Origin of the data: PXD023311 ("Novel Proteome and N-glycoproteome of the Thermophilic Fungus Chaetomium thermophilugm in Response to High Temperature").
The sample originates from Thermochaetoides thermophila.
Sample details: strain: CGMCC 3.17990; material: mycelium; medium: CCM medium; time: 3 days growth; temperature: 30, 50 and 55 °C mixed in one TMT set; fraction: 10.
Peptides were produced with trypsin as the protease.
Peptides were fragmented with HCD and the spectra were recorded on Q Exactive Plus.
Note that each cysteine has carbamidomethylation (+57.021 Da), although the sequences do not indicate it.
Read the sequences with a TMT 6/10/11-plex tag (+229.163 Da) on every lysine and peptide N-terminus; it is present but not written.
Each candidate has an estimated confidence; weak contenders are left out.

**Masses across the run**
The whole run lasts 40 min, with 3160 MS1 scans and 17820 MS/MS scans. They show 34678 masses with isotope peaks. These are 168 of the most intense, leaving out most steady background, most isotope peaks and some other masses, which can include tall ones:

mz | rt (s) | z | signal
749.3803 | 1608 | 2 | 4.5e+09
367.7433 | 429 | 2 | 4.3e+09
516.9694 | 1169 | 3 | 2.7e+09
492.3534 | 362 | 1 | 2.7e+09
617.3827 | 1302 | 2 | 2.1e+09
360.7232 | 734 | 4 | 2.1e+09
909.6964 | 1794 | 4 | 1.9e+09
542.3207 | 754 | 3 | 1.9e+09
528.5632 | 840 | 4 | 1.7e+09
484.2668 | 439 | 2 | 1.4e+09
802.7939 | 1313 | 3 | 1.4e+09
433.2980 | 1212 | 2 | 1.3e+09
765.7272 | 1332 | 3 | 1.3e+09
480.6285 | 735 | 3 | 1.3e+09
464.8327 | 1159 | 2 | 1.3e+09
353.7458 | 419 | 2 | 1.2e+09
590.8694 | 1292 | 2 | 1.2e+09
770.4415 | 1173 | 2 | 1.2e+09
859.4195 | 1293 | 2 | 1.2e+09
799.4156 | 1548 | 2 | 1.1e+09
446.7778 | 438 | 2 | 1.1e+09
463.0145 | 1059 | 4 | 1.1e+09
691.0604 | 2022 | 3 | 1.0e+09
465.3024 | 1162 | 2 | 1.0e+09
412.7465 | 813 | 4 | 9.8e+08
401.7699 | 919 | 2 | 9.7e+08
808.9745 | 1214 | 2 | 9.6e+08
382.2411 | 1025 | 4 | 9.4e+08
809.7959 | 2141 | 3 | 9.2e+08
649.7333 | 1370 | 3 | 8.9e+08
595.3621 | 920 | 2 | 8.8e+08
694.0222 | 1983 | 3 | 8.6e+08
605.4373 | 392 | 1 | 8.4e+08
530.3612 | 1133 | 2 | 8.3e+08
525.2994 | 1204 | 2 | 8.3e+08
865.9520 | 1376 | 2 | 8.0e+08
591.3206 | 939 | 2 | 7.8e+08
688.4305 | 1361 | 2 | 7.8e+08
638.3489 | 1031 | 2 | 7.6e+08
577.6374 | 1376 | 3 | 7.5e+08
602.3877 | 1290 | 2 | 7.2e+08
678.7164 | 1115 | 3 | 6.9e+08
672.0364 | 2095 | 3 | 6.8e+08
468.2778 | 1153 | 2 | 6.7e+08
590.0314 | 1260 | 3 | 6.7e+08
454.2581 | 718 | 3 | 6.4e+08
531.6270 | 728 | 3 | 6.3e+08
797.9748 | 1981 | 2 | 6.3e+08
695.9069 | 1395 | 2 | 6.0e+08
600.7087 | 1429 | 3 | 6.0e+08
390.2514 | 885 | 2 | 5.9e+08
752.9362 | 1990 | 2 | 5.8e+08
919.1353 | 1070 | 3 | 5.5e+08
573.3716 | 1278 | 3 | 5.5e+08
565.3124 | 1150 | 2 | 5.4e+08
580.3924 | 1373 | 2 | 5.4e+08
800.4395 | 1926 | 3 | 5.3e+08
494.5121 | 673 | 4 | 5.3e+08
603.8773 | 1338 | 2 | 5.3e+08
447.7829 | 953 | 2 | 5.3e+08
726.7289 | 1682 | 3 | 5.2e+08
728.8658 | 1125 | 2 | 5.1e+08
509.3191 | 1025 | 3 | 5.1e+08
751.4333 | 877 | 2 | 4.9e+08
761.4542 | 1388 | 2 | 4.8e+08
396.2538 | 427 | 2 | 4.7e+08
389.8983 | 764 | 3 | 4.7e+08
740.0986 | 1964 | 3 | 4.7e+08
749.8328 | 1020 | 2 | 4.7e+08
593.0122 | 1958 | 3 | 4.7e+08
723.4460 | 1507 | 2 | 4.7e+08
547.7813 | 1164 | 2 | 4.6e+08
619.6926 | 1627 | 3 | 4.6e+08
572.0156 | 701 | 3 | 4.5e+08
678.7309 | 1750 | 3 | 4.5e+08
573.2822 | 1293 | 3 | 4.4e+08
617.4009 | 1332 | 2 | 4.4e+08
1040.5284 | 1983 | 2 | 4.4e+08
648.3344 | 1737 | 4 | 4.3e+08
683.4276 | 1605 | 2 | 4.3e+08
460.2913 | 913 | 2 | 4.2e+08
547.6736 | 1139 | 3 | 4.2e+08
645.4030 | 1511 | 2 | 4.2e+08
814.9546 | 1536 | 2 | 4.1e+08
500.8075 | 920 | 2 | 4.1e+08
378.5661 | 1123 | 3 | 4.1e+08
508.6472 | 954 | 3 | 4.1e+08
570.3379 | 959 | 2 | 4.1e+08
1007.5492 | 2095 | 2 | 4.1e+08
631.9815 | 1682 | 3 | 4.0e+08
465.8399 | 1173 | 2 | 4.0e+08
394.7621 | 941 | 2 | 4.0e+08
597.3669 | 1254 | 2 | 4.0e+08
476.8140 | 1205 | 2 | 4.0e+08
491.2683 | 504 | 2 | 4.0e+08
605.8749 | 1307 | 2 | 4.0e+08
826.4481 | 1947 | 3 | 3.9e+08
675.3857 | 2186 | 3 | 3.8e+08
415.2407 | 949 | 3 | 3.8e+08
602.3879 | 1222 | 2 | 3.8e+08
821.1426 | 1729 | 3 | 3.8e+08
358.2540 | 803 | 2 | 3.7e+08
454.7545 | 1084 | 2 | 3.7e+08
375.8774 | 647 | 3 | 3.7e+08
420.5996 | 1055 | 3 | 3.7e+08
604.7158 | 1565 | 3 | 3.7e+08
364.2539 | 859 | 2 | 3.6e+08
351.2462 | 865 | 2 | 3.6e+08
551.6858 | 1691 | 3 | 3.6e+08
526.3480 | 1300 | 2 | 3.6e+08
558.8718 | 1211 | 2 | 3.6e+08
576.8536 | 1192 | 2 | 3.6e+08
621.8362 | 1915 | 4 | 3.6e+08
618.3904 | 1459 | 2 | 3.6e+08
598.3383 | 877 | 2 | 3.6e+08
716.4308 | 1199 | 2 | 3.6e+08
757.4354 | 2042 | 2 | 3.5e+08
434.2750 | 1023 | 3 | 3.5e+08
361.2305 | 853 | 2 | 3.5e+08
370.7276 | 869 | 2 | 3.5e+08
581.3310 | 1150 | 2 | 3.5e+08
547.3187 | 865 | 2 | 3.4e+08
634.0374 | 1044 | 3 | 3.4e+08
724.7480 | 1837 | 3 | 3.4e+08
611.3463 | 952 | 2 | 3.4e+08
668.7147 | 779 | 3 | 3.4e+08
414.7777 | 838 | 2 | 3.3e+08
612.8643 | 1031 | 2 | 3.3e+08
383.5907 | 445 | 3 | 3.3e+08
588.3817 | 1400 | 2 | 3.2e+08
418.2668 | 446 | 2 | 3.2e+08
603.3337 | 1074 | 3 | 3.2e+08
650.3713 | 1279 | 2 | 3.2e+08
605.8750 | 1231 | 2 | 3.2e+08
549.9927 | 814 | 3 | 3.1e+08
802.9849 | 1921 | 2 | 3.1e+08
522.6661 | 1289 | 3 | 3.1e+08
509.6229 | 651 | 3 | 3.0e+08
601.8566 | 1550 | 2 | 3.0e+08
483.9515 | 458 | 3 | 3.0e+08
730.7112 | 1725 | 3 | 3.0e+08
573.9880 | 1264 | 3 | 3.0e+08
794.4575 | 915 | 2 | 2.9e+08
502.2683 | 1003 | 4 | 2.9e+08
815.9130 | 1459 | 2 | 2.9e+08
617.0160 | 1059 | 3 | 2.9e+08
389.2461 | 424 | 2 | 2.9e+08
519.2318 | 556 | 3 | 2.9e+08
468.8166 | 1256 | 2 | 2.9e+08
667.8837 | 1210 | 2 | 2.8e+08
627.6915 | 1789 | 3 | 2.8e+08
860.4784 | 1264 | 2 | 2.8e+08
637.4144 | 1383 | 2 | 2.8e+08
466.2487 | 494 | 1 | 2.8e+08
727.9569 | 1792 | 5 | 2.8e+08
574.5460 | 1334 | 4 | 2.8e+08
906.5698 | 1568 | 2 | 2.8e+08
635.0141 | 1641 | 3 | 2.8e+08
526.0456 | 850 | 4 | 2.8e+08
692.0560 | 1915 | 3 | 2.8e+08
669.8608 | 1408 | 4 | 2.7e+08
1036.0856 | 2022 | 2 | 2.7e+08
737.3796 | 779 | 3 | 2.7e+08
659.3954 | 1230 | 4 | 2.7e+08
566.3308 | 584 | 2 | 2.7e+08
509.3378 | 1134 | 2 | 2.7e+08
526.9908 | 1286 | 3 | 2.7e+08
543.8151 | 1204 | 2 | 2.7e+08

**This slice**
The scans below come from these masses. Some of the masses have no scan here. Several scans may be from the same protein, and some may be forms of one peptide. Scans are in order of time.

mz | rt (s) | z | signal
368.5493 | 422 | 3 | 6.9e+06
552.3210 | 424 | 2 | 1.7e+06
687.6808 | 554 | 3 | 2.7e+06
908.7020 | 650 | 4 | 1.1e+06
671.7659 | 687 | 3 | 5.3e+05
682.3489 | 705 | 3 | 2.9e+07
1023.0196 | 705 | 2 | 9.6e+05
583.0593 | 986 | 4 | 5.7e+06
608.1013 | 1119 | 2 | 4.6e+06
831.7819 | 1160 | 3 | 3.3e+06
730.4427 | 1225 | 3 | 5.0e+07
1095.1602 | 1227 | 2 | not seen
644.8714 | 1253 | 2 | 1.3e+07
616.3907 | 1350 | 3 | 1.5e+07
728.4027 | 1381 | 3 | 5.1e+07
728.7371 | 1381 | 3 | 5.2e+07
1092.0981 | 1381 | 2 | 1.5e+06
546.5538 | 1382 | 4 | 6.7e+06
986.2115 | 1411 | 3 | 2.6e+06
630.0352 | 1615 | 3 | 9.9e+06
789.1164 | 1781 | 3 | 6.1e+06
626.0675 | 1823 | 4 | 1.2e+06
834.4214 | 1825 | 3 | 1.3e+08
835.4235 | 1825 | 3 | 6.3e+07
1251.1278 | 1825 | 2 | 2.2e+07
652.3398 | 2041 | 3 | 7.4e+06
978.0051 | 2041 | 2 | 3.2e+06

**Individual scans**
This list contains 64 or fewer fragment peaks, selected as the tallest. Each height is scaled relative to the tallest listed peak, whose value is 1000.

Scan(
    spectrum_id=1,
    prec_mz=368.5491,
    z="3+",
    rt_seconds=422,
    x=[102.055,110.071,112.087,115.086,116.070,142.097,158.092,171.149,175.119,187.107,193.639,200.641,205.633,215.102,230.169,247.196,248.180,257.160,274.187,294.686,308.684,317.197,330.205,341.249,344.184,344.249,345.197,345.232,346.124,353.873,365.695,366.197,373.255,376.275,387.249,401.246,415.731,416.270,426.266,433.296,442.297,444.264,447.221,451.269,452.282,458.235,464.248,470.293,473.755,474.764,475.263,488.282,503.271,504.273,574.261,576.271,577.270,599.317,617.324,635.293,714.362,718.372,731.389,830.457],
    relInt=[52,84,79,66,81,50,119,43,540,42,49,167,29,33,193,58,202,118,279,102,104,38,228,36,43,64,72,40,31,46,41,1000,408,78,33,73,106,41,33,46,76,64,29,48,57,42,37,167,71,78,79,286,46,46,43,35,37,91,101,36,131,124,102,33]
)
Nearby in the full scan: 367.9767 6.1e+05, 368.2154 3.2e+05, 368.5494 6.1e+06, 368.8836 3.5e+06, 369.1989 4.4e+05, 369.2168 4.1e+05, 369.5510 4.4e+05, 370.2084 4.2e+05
Putative peptide: RTEDVVR (prob. 0.99)
Source protein: Zn(2)-C6 fungal-type domain-containing protein (CTHT_0037920, G0S884, Chaetomium thermophilum)
Ion assignments: b4^2 = 366.197, y1 = 175.119, y3 = 373.255, y4 = 488.282, y2 = 274.187, tag ion = 230.169, b2-17 = 470.293, b4-17 = 714.362, y6 = 718.372, y1-17 = 158.092, y2-17 = 257.160, b5^2 = 415.731, b3^2 = 308.684, b4 = 731.389, y5 = 617.324, y5-18 = 599.317, imm R-17 = 112.087, imm E = 102.055, b1^2 = 193.639, DV-28 internal = 187.107, DV internal = 215.102, b5 = 830.457, TED internal = 346.124

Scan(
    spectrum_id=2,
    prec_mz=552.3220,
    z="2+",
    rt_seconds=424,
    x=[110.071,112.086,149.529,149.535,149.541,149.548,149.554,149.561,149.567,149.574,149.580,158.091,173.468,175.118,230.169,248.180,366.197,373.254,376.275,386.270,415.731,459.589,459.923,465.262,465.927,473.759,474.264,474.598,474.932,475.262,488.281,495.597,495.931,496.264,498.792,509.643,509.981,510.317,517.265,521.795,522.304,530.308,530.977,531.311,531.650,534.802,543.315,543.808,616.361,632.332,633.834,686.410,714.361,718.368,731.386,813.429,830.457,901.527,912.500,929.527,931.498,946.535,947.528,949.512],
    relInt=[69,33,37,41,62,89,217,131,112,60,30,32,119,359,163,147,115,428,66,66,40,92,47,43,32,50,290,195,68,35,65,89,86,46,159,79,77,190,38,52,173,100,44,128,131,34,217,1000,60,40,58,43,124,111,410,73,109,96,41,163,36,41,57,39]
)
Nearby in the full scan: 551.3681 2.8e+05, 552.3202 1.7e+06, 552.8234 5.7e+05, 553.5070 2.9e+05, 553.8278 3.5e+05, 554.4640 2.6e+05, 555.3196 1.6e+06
The same neutral mass as scan 1, in a different charge state and at about the same time. Shared peaks include that scan's b4, b4^2, b5, b5^2, y1, y3, y4 and y6.
Putative peptide: RTEDVVR (prob. 0.98)
Source protein: Zn(2)-C6 fungal-type domain-containing protein (CTHT_0037920, G0S884, Chaetomium thermophilum)
Ion assignments: p-17^2 = 543.808, y3 = 373.254, b4 = 731.386, y1 = 175.118, p-18^2 = 543.315, tag ion = 230.169, b6 = 929.527, b4-17 = 714.361, b4^2 = 366.197, y6 = 718.368, b5 = 830.457, a6 = 901.527, b5-17 = 813.429, b1 = 386.270, y4 = 488.281, b3 = 616.361, b6^2 = 465.262, b6-17 = 912.500, b5^2 = 415.731, imm R-17 = 112.086, y1-17 = 158.091

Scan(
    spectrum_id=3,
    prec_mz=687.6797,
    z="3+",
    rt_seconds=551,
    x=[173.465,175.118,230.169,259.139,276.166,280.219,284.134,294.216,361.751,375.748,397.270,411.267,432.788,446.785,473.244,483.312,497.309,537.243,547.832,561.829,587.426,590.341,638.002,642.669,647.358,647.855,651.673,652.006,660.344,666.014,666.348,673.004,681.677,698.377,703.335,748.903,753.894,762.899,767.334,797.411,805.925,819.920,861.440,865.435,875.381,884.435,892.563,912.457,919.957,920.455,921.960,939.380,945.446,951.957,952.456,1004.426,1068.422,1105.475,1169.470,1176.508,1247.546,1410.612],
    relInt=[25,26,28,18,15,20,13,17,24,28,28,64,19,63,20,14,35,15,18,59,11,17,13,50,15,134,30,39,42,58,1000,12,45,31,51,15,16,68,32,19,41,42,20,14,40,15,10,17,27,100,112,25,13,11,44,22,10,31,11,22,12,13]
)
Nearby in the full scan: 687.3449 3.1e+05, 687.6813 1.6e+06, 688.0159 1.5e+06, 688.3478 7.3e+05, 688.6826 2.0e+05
Putative peptide: KYAATEGDTENM[+15.9949]TR (prob. 0.99)
Source protein: Proteasome subunit beta (CTHT_0003730, G0RZP8, Chaetomium thermophilum)
Ion assignments: p-64^3 = 666.348, b8^2 = 647.855, b10^2 = 762.899, b3^2 = 411.267, b4^2 = 446.785, b6^2 = 561.829, y6-64 = 703.335, p-18^3 = 681.677, b11^2 = 819.920, y8-64 = 875.381, b5^2 = 497.309, y6 = 767.334, b9^2 = 698.377, y10-64 = 1105.475, tag ion = 230.169, b2^2 = 375.748, y1 = 175.118, y8 = 939.380, y9-64 = 1004.426, y11-64 = 1176.508, y4-64 = 473.244, y2-17 = 259.139, b7^2 = 590.341, b1^2 = 294.216, b10-18^2 = 753.894, y2 = 276.166, y4 = 537.243, b12-18^2 = 884.435, y13-64 = 1410.612, y12-64 = 1247.546, y10 = 1169.470, b1 = 587.426, y9 = 1068.422, b4 = 892.563

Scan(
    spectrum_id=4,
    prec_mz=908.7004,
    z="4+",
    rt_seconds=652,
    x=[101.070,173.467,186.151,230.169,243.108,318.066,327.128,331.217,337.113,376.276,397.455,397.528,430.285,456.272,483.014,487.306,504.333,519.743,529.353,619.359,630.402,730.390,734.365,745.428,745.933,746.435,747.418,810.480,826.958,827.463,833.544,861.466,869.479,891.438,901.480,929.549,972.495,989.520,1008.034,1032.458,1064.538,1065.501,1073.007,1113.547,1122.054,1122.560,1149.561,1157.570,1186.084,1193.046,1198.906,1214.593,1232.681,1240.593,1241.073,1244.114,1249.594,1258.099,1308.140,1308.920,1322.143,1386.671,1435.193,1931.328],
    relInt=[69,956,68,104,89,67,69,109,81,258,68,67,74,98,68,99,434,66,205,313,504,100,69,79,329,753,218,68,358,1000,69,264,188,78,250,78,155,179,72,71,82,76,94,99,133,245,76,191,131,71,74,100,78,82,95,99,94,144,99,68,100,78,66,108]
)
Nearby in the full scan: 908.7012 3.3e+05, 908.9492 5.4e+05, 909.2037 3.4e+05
Putative peptide: TVVTPTTSTNQQGTRPDNDAGGSQQNQDQK (prob. 0.99)
Source protein: C2H2-type domain-containing protein (CTHT_0023120, G0S4Q1, Chaetomium thermophilum)
Ion assignments: b4 = 630.402, y2 = 504.333, y3 = 619.359, y5 = 861.466, y1 = 376.276, b15^2 = 901.480, b19^2+i = 1122.560, y4 = 747.418, b3 = 529.353, b20^2 = 1157.570, y6 = 989.520, y6-17 = 972.495, b19^2 = 1122.054, b21^2 = 1186.084, b1 = 331.217, tag ion = 230.169, b22^2 = 1214.593, y4-17 = 730.390, b24^2 = 1322.143, b19-17^2 = 1113.547, y2-17 = 487.306, b23-17^2 = 1249.594, y18^2 = 1073.007, NQ internal = 243.108, b18^2 = 1064.538, b7 = 929.549, b2 = 430.285, PDN internal = 327.128, imm Q = 101.070

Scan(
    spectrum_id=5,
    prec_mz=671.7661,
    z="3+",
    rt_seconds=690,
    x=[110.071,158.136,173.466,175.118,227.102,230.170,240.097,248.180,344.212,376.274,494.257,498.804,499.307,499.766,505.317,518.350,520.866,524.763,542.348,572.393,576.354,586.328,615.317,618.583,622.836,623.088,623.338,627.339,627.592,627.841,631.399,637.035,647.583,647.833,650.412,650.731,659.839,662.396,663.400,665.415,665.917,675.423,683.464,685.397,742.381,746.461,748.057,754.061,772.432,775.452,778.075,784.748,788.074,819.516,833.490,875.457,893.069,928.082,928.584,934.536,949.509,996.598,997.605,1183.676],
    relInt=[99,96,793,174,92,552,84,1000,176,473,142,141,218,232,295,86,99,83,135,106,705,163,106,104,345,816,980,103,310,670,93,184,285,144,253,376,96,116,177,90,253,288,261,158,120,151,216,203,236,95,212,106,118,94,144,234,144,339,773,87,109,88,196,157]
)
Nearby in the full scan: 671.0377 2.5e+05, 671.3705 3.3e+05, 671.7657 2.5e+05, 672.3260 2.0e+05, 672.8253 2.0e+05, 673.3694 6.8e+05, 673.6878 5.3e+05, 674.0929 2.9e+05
Putative peptide: no peptide assigned

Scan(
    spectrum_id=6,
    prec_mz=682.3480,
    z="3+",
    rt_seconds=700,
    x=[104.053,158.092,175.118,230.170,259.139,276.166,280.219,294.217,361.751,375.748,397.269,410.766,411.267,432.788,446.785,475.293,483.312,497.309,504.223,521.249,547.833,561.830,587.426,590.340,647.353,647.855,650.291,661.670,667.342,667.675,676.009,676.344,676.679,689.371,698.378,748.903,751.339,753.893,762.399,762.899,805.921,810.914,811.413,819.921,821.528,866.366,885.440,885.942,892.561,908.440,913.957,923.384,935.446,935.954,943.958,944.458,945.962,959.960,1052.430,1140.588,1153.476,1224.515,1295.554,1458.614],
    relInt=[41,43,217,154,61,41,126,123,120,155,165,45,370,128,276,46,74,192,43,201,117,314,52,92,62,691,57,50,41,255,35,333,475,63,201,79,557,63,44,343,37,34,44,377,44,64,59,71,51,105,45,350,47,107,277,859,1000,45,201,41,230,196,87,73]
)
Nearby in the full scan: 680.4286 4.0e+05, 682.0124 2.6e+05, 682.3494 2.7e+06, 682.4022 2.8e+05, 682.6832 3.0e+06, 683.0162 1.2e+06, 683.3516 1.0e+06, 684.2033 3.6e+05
Against scan 3, this peptide measures about 16.00 Da lighter. The peaks in common include that scan's b6^2, b7^2, b8^2, b9^2, b10^2, b11^2, y1 and y2. Moved by the same mass: that scan's y4 to 521.249, y6 to 751.339, y8 to 923.384, y9 to 1052.430, y10 to 1153.476.
Putative peptide: KYAATEGDTENMTR (prob. 0.99)
Source protein: Proteasome subunit beta (CTHT_0003730, G0RZP8, Chaetomium thermophilum)
Ion assignments: b8^2 = 647.855, y6 = 751.339, p-17^3 = 676.679, b11^2 = 819.921, b3^2 = 411.267, y8 = 923.384, b10^2 = 762.899, p-18^3 = 676.344, b6^2 = 561.830, b4^2 = 446.785, y10 = 1153.476, y1 = 175.118, y4 = 521.249, b9^2 = 698.378, y9 = 1052.430, y11 = 1224.515, b5^2 = 497.309, b2^2 = 375.748, tag ion = 230.170, b1^2 = 294.217, b7^2 = 590.340, y12 = 1295.554, y13 = 1458.614, b12^2+i = 885.942, y7 = 866.366, b9-18^2 = 689.371, b10-18^2 = 753.893, y2-17 = 259.139, b12^2 = 885.440, y5 = 650.291, b1 = 587.426, b4 = 892.561, b11-17^2 = 811.413, b3 = 821.528, y4-17 = 504.223, y1-17 = 158.092, imm M = 104.053, y2 = 276.166, b11-18^2 = 810.914

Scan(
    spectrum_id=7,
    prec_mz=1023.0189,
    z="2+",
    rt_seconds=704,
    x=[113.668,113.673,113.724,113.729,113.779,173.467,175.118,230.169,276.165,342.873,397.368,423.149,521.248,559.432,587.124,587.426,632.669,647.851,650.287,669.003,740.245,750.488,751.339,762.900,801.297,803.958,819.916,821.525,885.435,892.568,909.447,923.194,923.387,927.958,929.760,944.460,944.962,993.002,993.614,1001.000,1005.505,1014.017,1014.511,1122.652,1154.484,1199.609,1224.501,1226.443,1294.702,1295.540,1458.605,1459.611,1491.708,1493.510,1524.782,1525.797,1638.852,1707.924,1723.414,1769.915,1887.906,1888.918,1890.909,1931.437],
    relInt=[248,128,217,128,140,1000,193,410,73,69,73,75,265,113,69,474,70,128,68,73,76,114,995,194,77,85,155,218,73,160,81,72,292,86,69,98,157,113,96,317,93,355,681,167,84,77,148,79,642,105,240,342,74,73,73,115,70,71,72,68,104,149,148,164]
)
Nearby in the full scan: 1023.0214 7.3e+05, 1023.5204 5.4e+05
Same neutral mass as scan 6, at another charge and at about the same time. Recurring here: scan 6's y2, y4, y5, y6, y8, y11, y12 and y13.
Putative peptide: KYAATEGDTENMTR (prob. 0.99)
Source protein: Proteasome subunit beta (CTHT_0003730, G0RZP8, Chaetomium thermophilum)
Ion assignments: y6 = 751.339, p-17^2 = 1014.511, b8 = 1294.702, b1 = 587.426, tag ion = 230.169, p-18^2 = 1014.017, y13+i = 1459.611, y8 = 923.387, y4 = 521.248, y13 = 1458.605, b3 = 821.525, b10^2 = 762.900, y1 = 175.118, b6 = 1122.652, b4 = 892.568, b11^2 = 819.916, y11 = 1224.501, b8^2 = 647.851, b10+i = 1525.797, b2 = 750.488, a1 = 559.432, y12 = 1295.540, b5 = 993.614, y2 = 276.165, b10 = 1524.782, b12^2 = 885.435, b11 = 1638.852, y5 = 650.287

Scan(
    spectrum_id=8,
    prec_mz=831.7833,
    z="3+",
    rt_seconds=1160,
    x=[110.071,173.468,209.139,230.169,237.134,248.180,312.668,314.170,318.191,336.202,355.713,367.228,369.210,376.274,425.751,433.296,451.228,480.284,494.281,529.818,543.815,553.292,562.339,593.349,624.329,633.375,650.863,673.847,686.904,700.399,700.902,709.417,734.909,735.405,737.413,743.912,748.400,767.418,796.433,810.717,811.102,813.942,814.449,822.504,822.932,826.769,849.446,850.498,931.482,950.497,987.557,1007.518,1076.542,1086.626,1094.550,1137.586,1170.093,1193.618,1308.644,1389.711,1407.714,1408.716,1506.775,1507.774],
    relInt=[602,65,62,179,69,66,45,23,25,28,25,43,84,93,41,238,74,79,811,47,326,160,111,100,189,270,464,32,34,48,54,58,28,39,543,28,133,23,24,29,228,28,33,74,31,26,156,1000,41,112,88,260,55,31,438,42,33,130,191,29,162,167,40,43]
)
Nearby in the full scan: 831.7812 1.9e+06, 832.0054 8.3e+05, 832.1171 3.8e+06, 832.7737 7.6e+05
Putative peptide: HADALIHVVDVSGTTDAEGK (prob. 0.99)
Source protein: Putative GTP-binding protein (CTHT_0052700, G0SDR3, Chaetomium thermophilum)
Ion assignments: b6 = 850.498, b7^2 = 494.281, imm H = 110.071, b5 = 737.413, b10^2 = 650.863, y9 = 1094.550, b8^2 = 543.815, y4 = 633.375, y8 = 1007.518, y2 = 433.296, y11 = 1308.644, b4 = 624.329, tag ion = 230.169, y12+i = 1408.716, y12 = 1407.714, b3 = 553.292, y6 = 849.446, y5 = 748.400, y10 = 1193.618, y7 = 950.497, y3 = 562.339, b9^2 = 593.349, y1 = 376.274, b7 = 987.557, b5^2 = 369.210, HVVD internal = 451.228, a6 = 822.504, HV internal = 237.134, HV-28 internal = 209.139, a5 = 709.417, y9-18 = 1076.542, b11^2+i = 700.902, b11^2 = 700.399, b4^2 = 312.668, b1 = 367.228, y13+i = 1507.774, b6^2 = 425.751, y13 = 1506.775, b12-18^2+i = 735.405, b14-18^2+i = 814.449, b8 = 1086.626, y12-18 = 1389.711, b12-18^2 = 734.909, b12^2 = 743.912, b14-18^2 = 813.942, HVV internal = 336.202, VVD internal = 314.170

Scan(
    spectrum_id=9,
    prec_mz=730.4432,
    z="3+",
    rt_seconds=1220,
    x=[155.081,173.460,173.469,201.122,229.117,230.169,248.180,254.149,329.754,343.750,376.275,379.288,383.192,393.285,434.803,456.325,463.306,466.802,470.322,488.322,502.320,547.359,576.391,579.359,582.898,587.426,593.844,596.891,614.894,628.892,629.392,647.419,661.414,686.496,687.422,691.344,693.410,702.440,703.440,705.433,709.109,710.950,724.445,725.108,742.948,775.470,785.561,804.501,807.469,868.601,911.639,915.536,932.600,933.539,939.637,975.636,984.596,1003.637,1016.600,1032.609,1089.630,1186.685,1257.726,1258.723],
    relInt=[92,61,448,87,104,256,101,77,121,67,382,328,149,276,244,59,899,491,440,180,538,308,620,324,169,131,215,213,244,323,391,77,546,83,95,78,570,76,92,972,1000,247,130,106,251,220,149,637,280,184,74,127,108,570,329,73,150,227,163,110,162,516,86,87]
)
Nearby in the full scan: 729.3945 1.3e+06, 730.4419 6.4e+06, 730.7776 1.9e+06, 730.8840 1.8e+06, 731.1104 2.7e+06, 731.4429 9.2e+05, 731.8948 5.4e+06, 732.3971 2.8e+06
Putative peptide: KVVM[+15.9949]APGVEVEISK (prob. 0.99)
Source protein: 60S ribosomal protein l9-like protein (CTHT_0009740, G0S0E5, Chaetomium thermophilum)
Ion assignments: p-64^3 = 709.109, y4 = 705.433, y2 = 463.306, y5 = 804.501, y3 = 576.391, b9^2 = 693.410, y6 = 933.539, b5^2 = 502.320, y9 = 1186.685, b4^2 = 466.802, b8^2+i = 629.392, y1 = 376.275, b5-64 = 939.637, b7^2 = 579.359, b8^2 = 628.892, b11^2 = 807.469, b3^2 = 393.285, tag ion = 230.169, b10^2 = 742.948, b5 = 1003.637, y9^2 = 593.844, b4-64 = 868.601, y8 = 1089.630, PGVE internal = 383.192, b3 = 785.561, b1 = 587.426, p-18^3 = 724.445, y6-18 = 915.536, y7 = 1032.609, b4 = 932.600, VE internal = 229.117, y4-18 = 687.422, PG internal = 155.081, y10+i = 1258.723, IS internal = 201.122, y10 = 1257.726, b2 = 686.496, PGV internal = 254.149, a5 = 975.636, b2^2 = 343.750

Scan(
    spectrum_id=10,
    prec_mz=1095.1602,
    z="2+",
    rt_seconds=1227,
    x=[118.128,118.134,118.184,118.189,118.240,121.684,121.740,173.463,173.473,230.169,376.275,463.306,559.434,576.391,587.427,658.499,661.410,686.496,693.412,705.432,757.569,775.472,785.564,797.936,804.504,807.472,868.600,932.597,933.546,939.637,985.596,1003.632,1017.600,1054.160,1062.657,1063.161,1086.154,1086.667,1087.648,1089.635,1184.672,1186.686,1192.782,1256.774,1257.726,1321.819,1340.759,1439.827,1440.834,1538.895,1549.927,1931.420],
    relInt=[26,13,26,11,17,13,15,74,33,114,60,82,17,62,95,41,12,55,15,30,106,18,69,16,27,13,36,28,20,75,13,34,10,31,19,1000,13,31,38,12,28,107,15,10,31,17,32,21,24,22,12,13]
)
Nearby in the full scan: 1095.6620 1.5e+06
The same neutral mass as scan 9, in a different charge state and at about the same time. Recurring here: scan 9's y2, y3, y4, y5, y6, y8, y9 and y10.
Putative peptide: KVVM[+15.9949]APGVEVEISK (prob. 0.99)
Source protein: 60S ribosomal protein l9-like protein (CTHT_0009740, G0S0E5, Chaetomium thermophilum)
Ion assignments: p-64^2 = 1063.161, tag ion = 230.169, y9 = 1186.686, a3 = 757.569, b1 = 587.427, y2 = 463.306, b5-64 = 939.637, b3 = 785.564, y3 = 576.391, y1 = 376.275, b2 = 686.496, a2 = 658.499, b4-64 = 868.600, b5 = 1003.632, y11-64 = 1340.759, y10 = 1257.726, y4 = 705.432, b4 = 932.597, y5 = 804.504, y12-64+i = 1440.834, y13-64 = 1538.895, y12-64 = 1439.827, y6 = 933.546, a1 = 559.434, b9-64 = 1321.819, b9^2 = 693.412, b8-64 = 1192.782, p-18^2 = 1086.154, b11^2 = 807.472, b11-64 = 1549.927, y8 = 1089.635, b8 = 1256.774

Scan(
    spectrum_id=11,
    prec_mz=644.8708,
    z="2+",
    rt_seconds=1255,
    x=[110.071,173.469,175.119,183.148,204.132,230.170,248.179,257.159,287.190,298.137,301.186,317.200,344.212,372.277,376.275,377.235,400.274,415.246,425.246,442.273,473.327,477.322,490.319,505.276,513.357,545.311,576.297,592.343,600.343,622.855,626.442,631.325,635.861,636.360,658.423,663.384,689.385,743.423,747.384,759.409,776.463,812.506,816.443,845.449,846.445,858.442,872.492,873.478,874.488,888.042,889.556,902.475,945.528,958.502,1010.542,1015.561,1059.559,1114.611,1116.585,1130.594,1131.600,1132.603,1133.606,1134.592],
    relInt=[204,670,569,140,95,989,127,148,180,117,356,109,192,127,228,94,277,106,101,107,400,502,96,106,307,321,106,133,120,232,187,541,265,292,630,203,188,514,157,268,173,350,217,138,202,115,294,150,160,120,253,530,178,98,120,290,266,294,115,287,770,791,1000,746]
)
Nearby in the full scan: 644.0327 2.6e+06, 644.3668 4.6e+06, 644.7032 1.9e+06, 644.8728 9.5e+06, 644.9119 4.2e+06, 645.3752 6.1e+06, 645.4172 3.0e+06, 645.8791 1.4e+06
Putative peptide: NATDLTGLVR (prob. 0.99)
Source protein: Tetratricopeptide SHNi-TPR domain-containing protein (CTHT_0062470, G0SE53, Chaetomium thermophilum)
Ion assignments: tag ion = 230.170, y6 = 658.423, y1 = 175.119, b4 = 631.325, b7 = 902.475, b9 = 1114.611, p-17^2 = 636.360, b8 = 1015.561, p-18^2 = 635.861, b1 = 344.212, y9 = 945.528, y8 = 874.488, y2-17 = 257.159, b6 = 845.449, b2 = 415.246
Probably co-isolated: GIIIADTK, 2+, precursor 644.91. Ions: y1 = 376.275, b2 = 400.274, y2 = 477.322, b3 = 513.357, b4 = 626.442, y4 = 663.384, b6 = 812.506, y6 = 889.556

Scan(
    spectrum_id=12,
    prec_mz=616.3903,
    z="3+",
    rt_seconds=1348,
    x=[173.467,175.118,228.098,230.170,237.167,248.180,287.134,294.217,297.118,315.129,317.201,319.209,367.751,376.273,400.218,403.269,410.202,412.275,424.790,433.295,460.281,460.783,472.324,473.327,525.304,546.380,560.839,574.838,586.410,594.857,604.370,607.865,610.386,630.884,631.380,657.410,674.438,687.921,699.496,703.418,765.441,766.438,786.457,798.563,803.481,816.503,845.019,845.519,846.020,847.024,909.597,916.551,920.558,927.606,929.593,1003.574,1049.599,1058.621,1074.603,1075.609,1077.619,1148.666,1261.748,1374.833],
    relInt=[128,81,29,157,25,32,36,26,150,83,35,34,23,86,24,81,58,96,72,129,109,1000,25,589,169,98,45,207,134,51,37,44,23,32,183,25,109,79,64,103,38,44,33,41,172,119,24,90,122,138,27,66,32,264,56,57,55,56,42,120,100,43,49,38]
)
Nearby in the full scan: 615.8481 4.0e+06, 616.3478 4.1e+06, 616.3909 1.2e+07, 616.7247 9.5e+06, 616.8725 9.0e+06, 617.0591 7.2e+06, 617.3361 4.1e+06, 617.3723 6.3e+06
Putative peptide: KFAN[+0.9840]EVILPK (prob. 0.99)
Source protein: Short/branched chain specific acyl-CoA dehydrogenase, mitochondrial (CTHT_0037110, G0S7P9, Chaetomium thermophilum)
Ion assignments: b4^2 = 460.783, y2 = 473.327, y6 = 927.606, b6^2 = 574.838, b7^2 = 631.380, b5^2 = 525.304, tag ion = 230.170, y3 = 586.410, y1 = 376.273, b3^2 = 403.269, b8^2 = 687.921, y4 = 699.496, b5 = 1049.599, b7 = 1261.748, b6 = 1148.666, y5 = 798.563, b8 = 1374.833, b4 = 920.558, y6-18 = 909.597, b1^2 = 294.217, y2^2 = 237.167, p-18^3 = 610.386, b2^2 = 367.751

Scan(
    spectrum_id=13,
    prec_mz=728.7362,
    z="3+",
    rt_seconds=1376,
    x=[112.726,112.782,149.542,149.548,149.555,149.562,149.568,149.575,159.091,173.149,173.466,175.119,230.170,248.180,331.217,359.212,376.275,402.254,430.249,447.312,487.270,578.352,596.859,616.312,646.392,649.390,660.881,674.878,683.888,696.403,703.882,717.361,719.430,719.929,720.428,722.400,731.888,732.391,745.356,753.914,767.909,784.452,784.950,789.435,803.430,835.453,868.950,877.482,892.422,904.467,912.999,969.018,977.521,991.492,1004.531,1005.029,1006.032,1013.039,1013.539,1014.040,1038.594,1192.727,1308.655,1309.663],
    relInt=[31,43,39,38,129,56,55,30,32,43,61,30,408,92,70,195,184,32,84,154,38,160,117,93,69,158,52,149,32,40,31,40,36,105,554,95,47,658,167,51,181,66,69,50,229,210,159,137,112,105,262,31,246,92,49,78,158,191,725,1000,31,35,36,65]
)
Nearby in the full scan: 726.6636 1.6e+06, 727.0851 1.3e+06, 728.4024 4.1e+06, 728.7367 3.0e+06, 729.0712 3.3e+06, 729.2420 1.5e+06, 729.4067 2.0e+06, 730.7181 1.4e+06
Putative peptide: EAGEEFVKDAAMAK as its M+1 isotope (prob. 0.99)
Source protein: Short/branched chain specific acyl-CoA dehydrogenase, mitochondrial (CTHT_0037110, G0S7P9, Chaetomium thermophilum)
Ion assignments: b9^2 = 732.391, y5 = 720.428, tag ion = 230.170, y13^2 = 912.999, b11^2 = 803.430, y6 = 835.453, b1 = 359.212, y1 = 376.275, b10^2 = 767.909, b5 = 745.356, y3 = 578.352, b12^2 = 868.950, y4 = 649.390, y2 = 447.312, b8^2 = 674.878, y12^2 = 877.482, y7^2 = 596.859, b6 = 892.422, b13^2 = 904.467, y9^2 = 719.929, p-18^3 = 722.400, b4 = 616.312, b7 = 991.492, b2 = 430.249, a1 = 331.217, y8^2 = 646.392, y10^2+i = 784.950, y10^2 = 784.452, a5 = 717.361, b3 = 487.270, FVKD internal = 719.430, a2 = 402.254

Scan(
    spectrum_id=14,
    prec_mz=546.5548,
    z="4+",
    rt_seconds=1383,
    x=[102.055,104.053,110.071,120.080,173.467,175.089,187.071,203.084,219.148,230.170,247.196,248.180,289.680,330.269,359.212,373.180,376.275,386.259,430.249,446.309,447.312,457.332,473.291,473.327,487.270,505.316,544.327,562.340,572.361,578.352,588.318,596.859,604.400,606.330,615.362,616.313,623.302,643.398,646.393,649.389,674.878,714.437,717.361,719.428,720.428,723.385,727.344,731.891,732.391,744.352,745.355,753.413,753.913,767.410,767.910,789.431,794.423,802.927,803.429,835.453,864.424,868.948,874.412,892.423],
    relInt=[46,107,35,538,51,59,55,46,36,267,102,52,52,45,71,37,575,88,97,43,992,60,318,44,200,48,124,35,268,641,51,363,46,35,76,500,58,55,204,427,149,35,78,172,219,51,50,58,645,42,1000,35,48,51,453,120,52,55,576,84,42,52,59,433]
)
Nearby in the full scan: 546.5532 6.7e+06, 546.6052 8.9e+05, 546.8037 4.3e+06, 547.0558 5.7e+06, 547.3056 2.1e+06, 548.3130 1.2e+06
Putative peptide: EAGEEFVKDAAMAK (prob. 0.99)
Source protein: Short/branched chain specific acyl-CoA dehydrogenase, mitochondrial (CTHT_0037110, G0S7P9, Chaetomium thermophilum)
Ion assignments: b5 = 745.355, y2 = 447.312, b9^2 = 732.391, y3 = 578.352, b11^2 = 803.429, y1 = 376.275, imm F = 120.080, b4 = 616.313, b10^2 = 767.910, b6 = 892.423, y4 = 649.389, y7^2 = 596.859, KD internal = 473.291, VKD internal = 572.361, tag ion = 230.170, y5 = 720.428, y8^2 = 646.393, b3 = 487.270, FVKD internal = 719.428, b8^2 = 674.878, KDA internal = 544.327, imm M = 104.053, b2 = 430.249, y6 = 835.453, a5 = 717.361, KDAA internal = 615.362, b1 = 359.212, VK internal = 457.332, AM-28 internal = 175.089, b6-18 = 874.412, VKDA internal = 643.398, GE internal = 187.071, y3^2 = 289.680, b11-18^2 = 794.423, b12^2 = 868.948, b9-18^2 = 723.385, a4 = 588.318, b5-18 = 727.344, FVK internal = 604.400, imm E = 102.055, AM internal = 203.084, a6 = 864.424

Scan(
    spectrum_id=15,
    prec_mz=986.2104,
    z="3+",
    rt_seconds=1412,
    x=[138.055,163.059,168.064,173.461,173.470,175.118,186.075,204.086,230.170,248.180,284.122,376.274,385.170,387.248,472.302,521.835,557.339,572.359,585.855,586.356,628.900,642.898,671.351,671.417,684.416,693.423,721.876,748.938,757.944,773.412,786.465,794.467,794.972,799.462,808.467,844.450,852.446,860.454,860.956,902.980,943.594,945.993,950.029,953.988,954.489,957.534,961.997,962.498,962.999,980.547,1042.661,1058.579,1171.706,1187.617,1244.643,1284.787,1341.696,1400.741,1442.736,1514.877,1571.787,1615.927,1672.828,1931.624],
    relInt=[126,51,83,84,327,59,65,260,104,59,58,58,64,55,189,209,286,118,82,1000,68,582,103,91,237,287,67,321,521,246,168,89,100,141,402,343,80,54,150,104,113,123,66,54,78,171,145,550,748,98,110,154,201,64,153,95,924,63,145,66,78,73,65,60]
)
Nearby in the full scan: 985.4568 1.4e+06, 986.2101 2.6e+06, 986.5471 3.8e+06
Putative peptide: GKEVAVEITETPGETLASEPATIR (prob. 0.99)
Source protein: Tetratricopeptide SHNi-TPR domain-containing protein (CTHT_0062470, G0SE53, Chaetomium thermophilum)
Ion assignments: b7^2 = 586.356, y13 = 1341.696, b8^2 = 642.898, b10^2 = 757.944, b11^2 = 808.467, y8 = 844.450, b10-18^2 = 748.938, b9^2 = 693.423, y5 = 557.339, y7 = 773.412, b9-18^2 = 684.416, b6^2 = 521.835, b7 = 1171.706, b5^2 = 472.302, y9 = 957.534, y10 = 1058.579, y12 = 1244.643, y14 = 1442.736, b11-18^2 = 799.462, b5 = 943.594, b6 = 1042.661, tag ion = 230.170, y13^2 = 671.351, b8 = 1284.787, y15 = 1571.787, b11 = 1615.927, y14^2 = 721.876, b10 = 1514.877, b14^2 = 950.029, y16 = 1672.828, ETPG internal = 385.170, y11 = 1187.617, y1 = 175.118, PGE internal = 284.122, b3^2 = 387.248

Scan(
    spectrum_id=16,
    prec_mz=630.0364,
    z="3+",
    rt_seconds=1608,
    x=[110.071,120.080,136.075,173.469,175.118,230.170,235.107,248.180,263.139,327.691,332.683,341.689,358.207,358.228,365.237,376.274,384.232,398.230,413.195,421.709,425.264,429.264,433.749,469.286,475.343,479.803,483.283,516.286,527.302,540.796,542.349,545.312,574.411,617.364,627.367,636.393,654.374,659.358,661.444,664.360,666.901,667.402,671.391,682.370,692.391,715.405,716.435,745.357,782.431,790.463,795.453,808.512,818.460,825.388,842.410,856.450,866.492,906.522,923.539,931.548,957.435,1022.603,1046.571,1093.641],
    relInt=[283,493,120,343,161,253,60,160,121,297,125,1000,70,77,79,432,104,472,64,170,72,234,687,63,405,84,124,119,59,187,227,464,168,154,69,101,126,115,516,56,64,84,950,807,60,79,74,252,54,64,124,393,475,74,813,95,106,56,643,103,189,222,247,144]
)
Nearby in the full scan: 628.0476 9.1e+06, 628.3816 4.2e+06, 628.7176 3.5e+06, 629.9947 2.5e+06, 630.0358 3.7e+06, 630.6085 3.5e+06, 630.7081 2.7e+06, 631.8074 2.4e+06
Putative peptide: DLSHIAVN[+0.9840]FSVVK (prob. 0.99)
Source protein: 60S ribosomal protein l9-like protein (CTHT_0009740, G0S0E5, Chaetomium thermophilum)
Ion assignments: b4^2 = 341.689, b4 = 682.370, b6^2 = 433.749, y6 = 923.539, y4 = 661.444, imm F = 120.080, b5^2 = 398.230, b3 = 545.312, y1 = 376.274, y2 = 475.343, y5 = 808.512, imm H = 110.071, tag ion = 230.170, y7 = 1022.603, b8^2 = 540.796, y3 = 574.411, y8 = 1093.641, a4 = 654.374, b4-18^2 = 332.683, b5 = 795.453, b7^2 = 483.283, b6 = 866.492, FS internal = 235.107, b3-18 = 527.302, b4-18 = 664.360

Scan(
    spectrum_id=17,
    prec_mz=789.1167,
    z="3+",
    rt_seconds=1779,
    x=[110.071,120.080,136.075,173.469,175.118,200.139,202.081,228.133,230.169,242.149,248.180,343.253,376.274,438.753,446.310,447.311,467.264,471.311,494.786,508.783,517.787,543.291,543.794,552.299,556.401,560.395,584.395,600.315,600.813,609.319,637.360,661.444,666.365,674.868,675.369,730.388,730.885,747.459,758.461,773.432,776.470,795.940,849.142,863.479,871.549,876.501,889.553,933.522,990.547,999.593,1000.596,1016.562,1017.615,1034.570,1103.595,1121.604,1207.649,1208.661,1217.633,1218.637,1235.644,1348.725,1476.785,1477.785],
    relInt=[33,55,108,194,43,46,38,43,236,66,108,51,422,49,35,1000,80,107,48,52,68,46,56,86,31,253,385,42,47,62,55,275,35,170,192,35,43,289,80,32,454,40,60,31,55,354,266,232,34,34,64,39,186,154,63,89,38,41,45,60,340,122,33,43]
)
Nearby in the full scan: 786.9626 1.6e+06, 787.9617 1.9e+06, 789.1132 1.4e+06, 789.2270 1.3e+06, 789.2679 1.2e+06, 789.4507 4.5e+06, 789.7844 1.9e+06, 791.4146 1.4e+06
Putative peptide: IGAIYEGTSNIQLN[+0.9840]TIAK (prob. 0.99)
Source protein: Short/branched chain specific acyl-CoA dehydrogenase, mitochondrial (CTHT_0037110, G0S7P9, Chaetomium thermophilum)
Ion assignments: y2 = 447.311, y5 = 776.470, y1 = 376.274, b4 = 584.395, b6 = 876.501, b10 = 1235.644, b5 = 747.459, y4 = 661.444, y6 = 889.553, y3 = 560.395, tag ion = 230.169, b7 = 933.522, y7 = 1017.615, b8 = 1034.570, b11 = 1348.725, imm Y = 136.075, b3 = 471.311, b9 = 1121.604, y5-18 = 758.461, IQ internal = 242.149, b9-18 = 1103.595, b10-18+i = 1218.637, y6-18 = 871.549, b1 = 343.253, NI-28 internal = 200.139, b10-18 = 1217.633, b12+i = 1477.785, NI internal = 228.133, a10+i = 1208.661, b8-18 = 1016.562, a10 = 1207.649, SN internal = 202.081, y7-18 = 999.593, b12 = 1476.785, a4 = 556.401

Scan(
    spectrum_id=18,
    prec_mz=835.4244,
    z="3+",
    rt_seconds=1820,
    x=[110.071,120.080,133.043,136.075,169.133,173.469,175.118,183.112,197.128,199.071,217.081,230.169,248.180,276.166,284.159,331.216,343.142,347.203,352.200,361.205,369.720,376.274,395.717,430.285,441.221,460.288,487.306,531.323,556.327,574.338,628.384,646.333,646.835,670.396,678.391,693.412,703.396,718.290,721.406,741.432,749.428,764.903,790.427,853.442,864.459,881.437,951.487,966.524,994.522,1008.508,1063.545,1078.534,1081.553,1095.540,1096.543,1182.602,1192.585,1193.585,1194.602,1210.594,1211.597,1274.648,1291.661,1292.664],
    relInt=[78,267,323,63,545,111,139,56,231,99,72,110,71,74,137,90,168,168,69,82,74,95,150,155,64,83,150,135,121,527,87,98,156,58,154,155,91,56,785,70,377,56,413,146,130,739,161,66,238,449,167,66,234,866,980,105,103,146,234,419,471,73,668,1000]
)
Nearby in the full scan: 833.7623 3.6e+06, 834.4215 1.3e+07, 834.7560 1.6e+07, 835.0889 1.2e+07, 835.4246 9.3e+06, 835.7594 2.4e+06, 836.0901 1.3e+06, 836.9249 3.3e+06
Putative peptide: TVGSFCLSEPVSGSDAFALATR as its M+3 isotope (prob. 0.99)
Source protein: Short/branched chain specific acyl-CoA dehydrogenase, mitochondrial (CTHT_0037110, G0S7P9, Chaetomium thermophilum)
Ion assignments: y13+i = 1292.664, y11+i = 1096.543, y11 = 1095.540, b5 = 721.406, b6 = 881.437, y13 = 1291.661, PV-28 internal = 169.133, b4 = 574.338, b9+i = 1211.597, y10 = 1008.508, b9 = 1210.594, y7 = 749.428, imm C(cam) = 133.043, imm F = 120.080, b7 = 994.522, b8 = 1081.553, y12 = 1194.602, PV internal = 197.128, y3 = 347.203, b8-18 = 1063.545, y9 = 951.487, y13^2+i = 646.835, b2 = 430.285, a5 = 693.412, y6 = 678.391, b3 = 487.306, b9-18+i = 1193.585, a6 = 853.442, y1 = 175.118, PVS internal = 284.159, y5 = 531.323, y8 = 864.459, b4-18 = 556.327, tag ion = 230.169, a9 = 1182.602, b9-18 = 1192.585, SE-18 internal = 199.071, y13^2 = 646.333, b5-18 = 703.396, b1 = 331.216, y4 = 460.288, y2 = 276.166, SE internal = 217.081, a7 = 966.524

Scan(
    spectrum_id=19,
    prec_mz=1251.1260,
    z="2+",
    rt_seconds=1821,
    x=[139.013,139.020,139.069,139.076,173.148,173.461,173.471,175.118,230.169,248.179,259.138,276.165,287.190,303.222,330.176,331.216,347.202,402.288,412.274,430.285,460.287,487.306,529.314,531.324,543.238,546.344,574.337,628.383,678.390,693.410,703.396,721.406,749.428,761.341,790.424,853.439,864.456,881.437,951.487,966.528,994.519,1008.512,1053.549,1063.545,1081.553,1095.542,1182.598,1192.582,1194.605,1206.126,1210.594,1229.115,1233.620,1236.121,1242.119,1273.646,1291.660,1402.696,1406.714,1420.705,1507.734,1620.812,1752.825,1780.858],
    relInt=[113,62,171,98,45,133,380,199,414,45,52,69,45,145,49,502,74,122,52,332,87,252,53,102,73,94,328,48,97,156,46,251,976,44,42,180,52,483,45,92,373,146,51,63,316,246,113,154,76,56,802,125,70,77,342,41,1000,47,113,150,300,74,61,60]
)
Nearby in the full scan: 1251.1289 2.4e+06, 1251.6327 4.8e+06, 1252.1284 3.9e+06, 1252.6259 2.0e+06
Putative peptide: TVGSFCLSEPVSGSDAFALATR (prob. 0.99)
Source protein: Short/branched chain specific acyl-CoA dehydrogenase, mitochondrial (CTHT_0037110, G0S7P9, Chaetomium thermophilum)
Ion assignments: y13 = 1291.660, y7 = 749.428, b9 = 1210.594, b1 = 331.216, b6 = 881.437, tag ion = 230.169, b7 = 994.519, p-18^2 = 1242.119, b2 = 430.285, b4 = 574.337, b8 = 1081.553, y15 = 1507.734, b3 = 487.306, b5 = 721.406, y11 = 1095.542, y1 = 175.118, a6 = 853.439, a5 = 693.410, b9-18 = 1192.582, y14 = 1420.705, y10 = 1008.512, a1 = 303.222, a2 = 402.288, a9 = 1182.598, b11 = 1406.714, y5 = 531.324, y6 = 678.390, a4 = 546.344, a7 = 966.528, y4 = 460.287, y12 = 1194.605, y3 = 347.202, y16 = 1620.812, PVSGSD internal = 543.238, y2 = 276.165, b8-18 = 1063.545, b15 = 1752.825, y17 = 1780.858, b2-18 = 412.274, y2-17 = 259.138, y8 = 864.456, a8 = 1053.549, y3-17 = 330.176, y14-18 = 1402.696, b5-18 = 703.396, y9 = 951.487, y13-18 = 1273.646

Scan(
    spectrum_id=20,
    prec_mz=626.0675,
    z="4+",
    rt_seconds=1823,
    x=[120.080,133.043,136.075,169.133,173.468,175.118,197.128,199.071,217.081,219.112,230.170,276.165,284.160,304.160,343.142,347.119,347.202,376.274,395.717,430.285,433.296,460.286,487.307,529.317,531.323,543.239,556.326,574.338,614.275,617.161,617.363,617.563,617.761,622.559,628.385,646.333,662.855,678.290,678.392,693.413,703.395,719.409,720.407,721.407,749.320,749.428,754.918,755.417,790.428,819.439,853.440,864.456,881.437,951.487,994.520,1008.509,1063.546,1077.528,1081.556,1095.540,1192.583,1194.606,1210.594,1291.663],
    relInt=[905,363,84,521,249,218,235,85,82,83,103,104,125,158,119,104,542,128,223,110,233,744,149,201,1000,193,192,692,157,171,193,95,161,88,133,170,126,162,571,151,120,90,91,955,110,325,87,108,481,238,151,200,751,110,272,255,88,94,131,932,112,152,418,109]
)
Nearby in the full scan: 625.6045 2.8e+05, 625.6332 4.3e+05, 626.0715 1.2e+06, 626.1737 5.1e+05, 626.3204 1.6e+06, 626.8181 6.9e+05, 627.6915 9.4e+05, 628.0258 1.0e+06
The same neutral mass as scan 19, in a different charge state and at about the same time. The peaks in common include scan 19's y6, y7, y8, y9, y10, y11, y12 and y13.
Putative peptide: TVGSFCLSEPVSGSDAFALATR (prob. 0.99)
Source protein: Short/branched chain specific acyl-CoA dehydrogenase, mitochondrial (CTHT_0037110, G0S7P9, Chaetomium thermophilum)
Ion assignments: y5 = 531.323, b5 = 721.407, y11 = 1095.540, imm F = 120.080, b6 = 881.437, y4 = 460.286, b4 = 574.338, y6 = 678.392, y3 = 347.202, PV-28 internal = 169.133, b9 = 1210.594, imm C(cam) = 133.043, y7 = 749.428, b7 = 994.520, y10 = 1008.509, PV internal = 197.128, y1 = 175.118, y8 = 864.456, PVSGSD internal = 543.239, b4-18 = 556.326, y13^2 = 646.333, y12 = 1194.606, a6 = 853.440, a5 = 693.413, b3 = 487.307, b8 = 1081.556, PVS internal = 284.160, b5-18 = 703.395, b9-18 = 1192.583, y9 = 951.487, b2 = 430.285, y13 = 1291.663, y2 = 276.165, SGSD internal = 347.119, tag ion = 230.170, y11-18 = 1077.528, b8-18 = 1063.546, SE-18 internal = 199.071, AF internal = 219.112, SE internal = 217.081

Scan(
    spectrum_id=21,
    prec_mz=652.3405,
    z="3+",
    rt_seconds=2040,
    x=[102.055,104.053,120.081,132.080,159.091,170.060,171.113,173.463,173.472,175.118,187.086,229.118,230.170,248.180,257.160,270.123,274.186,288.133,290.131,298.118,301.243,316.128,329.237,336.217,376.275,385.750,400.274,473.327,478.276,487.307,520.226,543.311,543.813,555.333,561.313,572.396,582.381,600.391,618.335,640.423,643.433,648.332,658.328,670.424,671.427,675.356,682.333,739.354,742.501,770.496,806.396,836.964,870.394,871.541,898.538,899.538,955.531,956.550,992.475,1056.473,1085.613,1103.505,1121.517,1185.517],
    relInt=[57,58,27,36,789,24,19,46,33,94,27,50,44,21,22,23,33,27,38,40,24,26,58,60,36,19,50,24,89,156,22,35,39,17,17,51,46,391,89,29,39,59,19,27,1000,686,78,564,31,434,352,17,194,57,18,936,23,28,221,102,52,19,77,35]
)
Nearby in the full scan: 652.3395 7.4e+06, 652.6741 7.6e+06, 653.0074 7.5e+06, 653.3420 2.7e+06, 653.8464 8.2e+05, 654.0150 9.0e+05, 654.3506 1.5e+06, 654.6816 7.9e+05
Putative peptide: VASLAVEWMGGM[+15.9949]GFVR (prob. 0.99)
Source protein: Short/branched chain specific acyl-CoA dehydrogenase, mitochondrial (CTHT_0037110, G0S7P9, Chaetomium thermophilum)
Ion assignments: b5 = 671.427, b7 = 899.538, imm W = 159.091, y7-64 = 675.356, y7 = 739.354, b6 = 770.496, b4 = 600.391, y8-64 = 806.396, y9-64 = 992.475, y8 = 870.394, b3 = 487.307, y9 = 1056.473, y1 = 175.118, y6-64 = 618.335, y4 = 478.276, y6 = 682.333, y10-64 = 1121.517, b1 = 329.237, imm M = 104.053, a7 = 871.541, imm E = 102.055, b8 = 1085.613, a4 = 572.396, VE internal = 229.118, b2 = 400.274, b4-18 = 582.381, tag ion = 230.170, EW-18 internal = 298.118, a5 = 643.433, y10 = 1185.517, y2 = 274.186, a6 = 742.501, EW-28 internal = 288.133, imm F = 120.081, EW internal = 316.128, a1 = 301.243, y2-17 = 257.160, y9-17^2 = 520.226, AV internal = 171.113, y5-64 = 561.313

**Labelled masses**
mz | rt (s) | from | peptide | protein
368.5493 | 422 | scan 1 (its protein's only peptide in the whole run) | RTEDVVR | Zn(2)-C6 fungal-type domain-containing protein (G0S884) (rests on one peptide)
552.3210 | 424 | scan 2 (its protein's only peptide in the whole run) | RTEDVVR | Zn(2)-C6 fungal-type domain-containing protein (G0S884) (rests on one peptide)
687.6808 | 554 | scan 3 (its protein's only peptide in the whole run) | KYAATEGDTENM[+15.9949]TR | Proteasome subunit beta (G0RZP8) (rests on one peptide)
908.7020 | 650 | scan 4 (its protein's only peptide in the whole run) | TVVTPTTSTNQQGTRPDNDAGGSQQNQDQK | C2H2-type domain-containing protein (G0S4Q1) (rests on one peptide)
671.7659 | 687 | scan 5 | not assigned | -
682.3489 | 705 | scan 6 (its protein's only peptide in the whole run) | KYAATEGDTENMTR | Proteasome subunit beta (G0RZP8) (rests on one peptide)
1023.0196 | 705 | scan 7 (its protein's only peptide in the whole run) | KYAATEGDTENMTR | Proteasome subunit beta (G0RZP8) (rests on one peptide)
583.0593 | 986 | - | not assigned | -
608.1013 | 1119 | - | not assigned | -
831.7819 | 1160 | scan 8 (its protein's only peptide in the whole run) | HADALIHVVDVSGTTDAEGK | Putative GTP-binding protein (G0SDR3) (rests on one peptide)
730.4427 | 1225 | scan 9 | KVVM[+15.9949]APGVEVEISK | 60S ribosomal protein l9-like protein (G0S0E5)
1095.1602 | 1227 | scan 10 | KVVM[+15.9949]APGVEVEISK | 60S ribosomal protein l9-like protein (G0S0E5)
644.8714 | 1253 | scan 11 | NATDLTGLVR | Tetratricopeptide SHNi-TPR domain-containing protein (G0SE53)
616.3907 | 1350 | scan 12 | KFAN[+0.9840]EVILPK | Short/branched chain specific acyl-CoA dehydrogenase, mitochondrial (G0S7P9)
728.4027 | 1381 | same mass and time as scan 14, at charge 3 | EAGEEFVKDAAMAK | Short/branched chain specific acyl-CoA dehydrogenase, mitochondrial (G0S7P9)
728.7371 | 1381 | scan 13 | EAGEEFVKDAAMAK as its M+1 isotope | Short/branched chain specific acyl-CoA dehydrogenase, mitochondrial (G0S7P9)
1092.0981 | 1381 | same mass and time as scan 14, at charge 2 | EAGEEFVKDAAMAK | Short/branched chain specific acyl-CoA dehydrogenase, mitochondrial (G0S7P9)
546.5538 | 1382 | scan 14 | EAGEEFVKDAAMAK | Short/branched chain specific acyl-CoA dehydrogenase, mitochondrial (G0S7P9)
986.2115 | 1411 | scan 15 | GKEVAVEITETPGETLASEPATIR | Tetratricopeptide SHNi-TPR domain-containing protein (G0SE53)
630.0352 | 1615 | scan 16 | DLSHIAVN[+0.9840]FSVVK | 60S ribosomal protein l9-like protein (G0S0E5)
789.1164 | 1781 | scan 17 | IGAIYEGTSNIQLN[+0.9840]TIAK | Short/branched chain specific acyl-CoA dehydrogenase, mitochondrial (G0S7P9)
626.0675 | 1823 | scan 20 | TVGSFCLSEPVSGSDAFALATR | Short/branched chain specific acyl-CoA dehydrogenase, mitochondrial (G0S7P9)
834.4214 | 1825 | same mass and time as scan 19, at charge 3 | TVGSFCLSEPVSGSDAFALATR | Short/branched chain specific acyl-CoA dehydrogenase, mitochondrial (G0S7P9)
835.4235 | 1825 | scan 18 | TVGSFCLSEPVSGSDAFALATR as its M+3 isotope | Short/branched chain specific acyl-CoA dehydrogenase, mitochondrial (G0S7P9)
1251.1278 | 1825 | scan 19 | TVGSFCLSEPVSGSDAFALATR | Short/branched chain specific acyl-CoA dehydrogenase, mitochondrial (G0S7P9)
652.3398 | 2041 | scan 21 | VASLAVEWMGGM[+15.9949]GFVR | Short/branched chain specific acyl-CoA dehydrogenase, mitochondrial (G0S7P9)
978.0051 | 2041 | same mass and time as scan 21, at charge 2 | VASLAVEWMGGM[+15.9949]GFVR | Short/branched chain specific acyl-CoA dehydrogenase, mitochondrial (G0S7P9)

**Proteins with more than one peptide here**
- Scans 9, 10 and 16: 2 peptides of 60S ribosomal protein l9-like protein (CTHT_0009740, G0S0E5, Chaetomium thermophilum). These scans cover residues 74-86 and 164-177 of its 229 residues.
- Scans 11 and 15: 2 peptides of Tetratricopeptide SHNi-TPR domain-containing protein (CTHT_0062470, G0SE53, Chaetomium thermophilum). These scans cover residues 214-237 and 416-425 of its 455 residues.
- Scans 12, 13, 14, 17, 18, 19, 20 and 21: 5 peptides of Short/branched chain specific acyl-CoA dehydrogenase, mitochondrial (CTHT_0037110, G0S7P9, Chaetomium thermophilum). These scans cover residues 71-80, 171-192, 360-373, 383-398 and 411-428 of its 436 residues.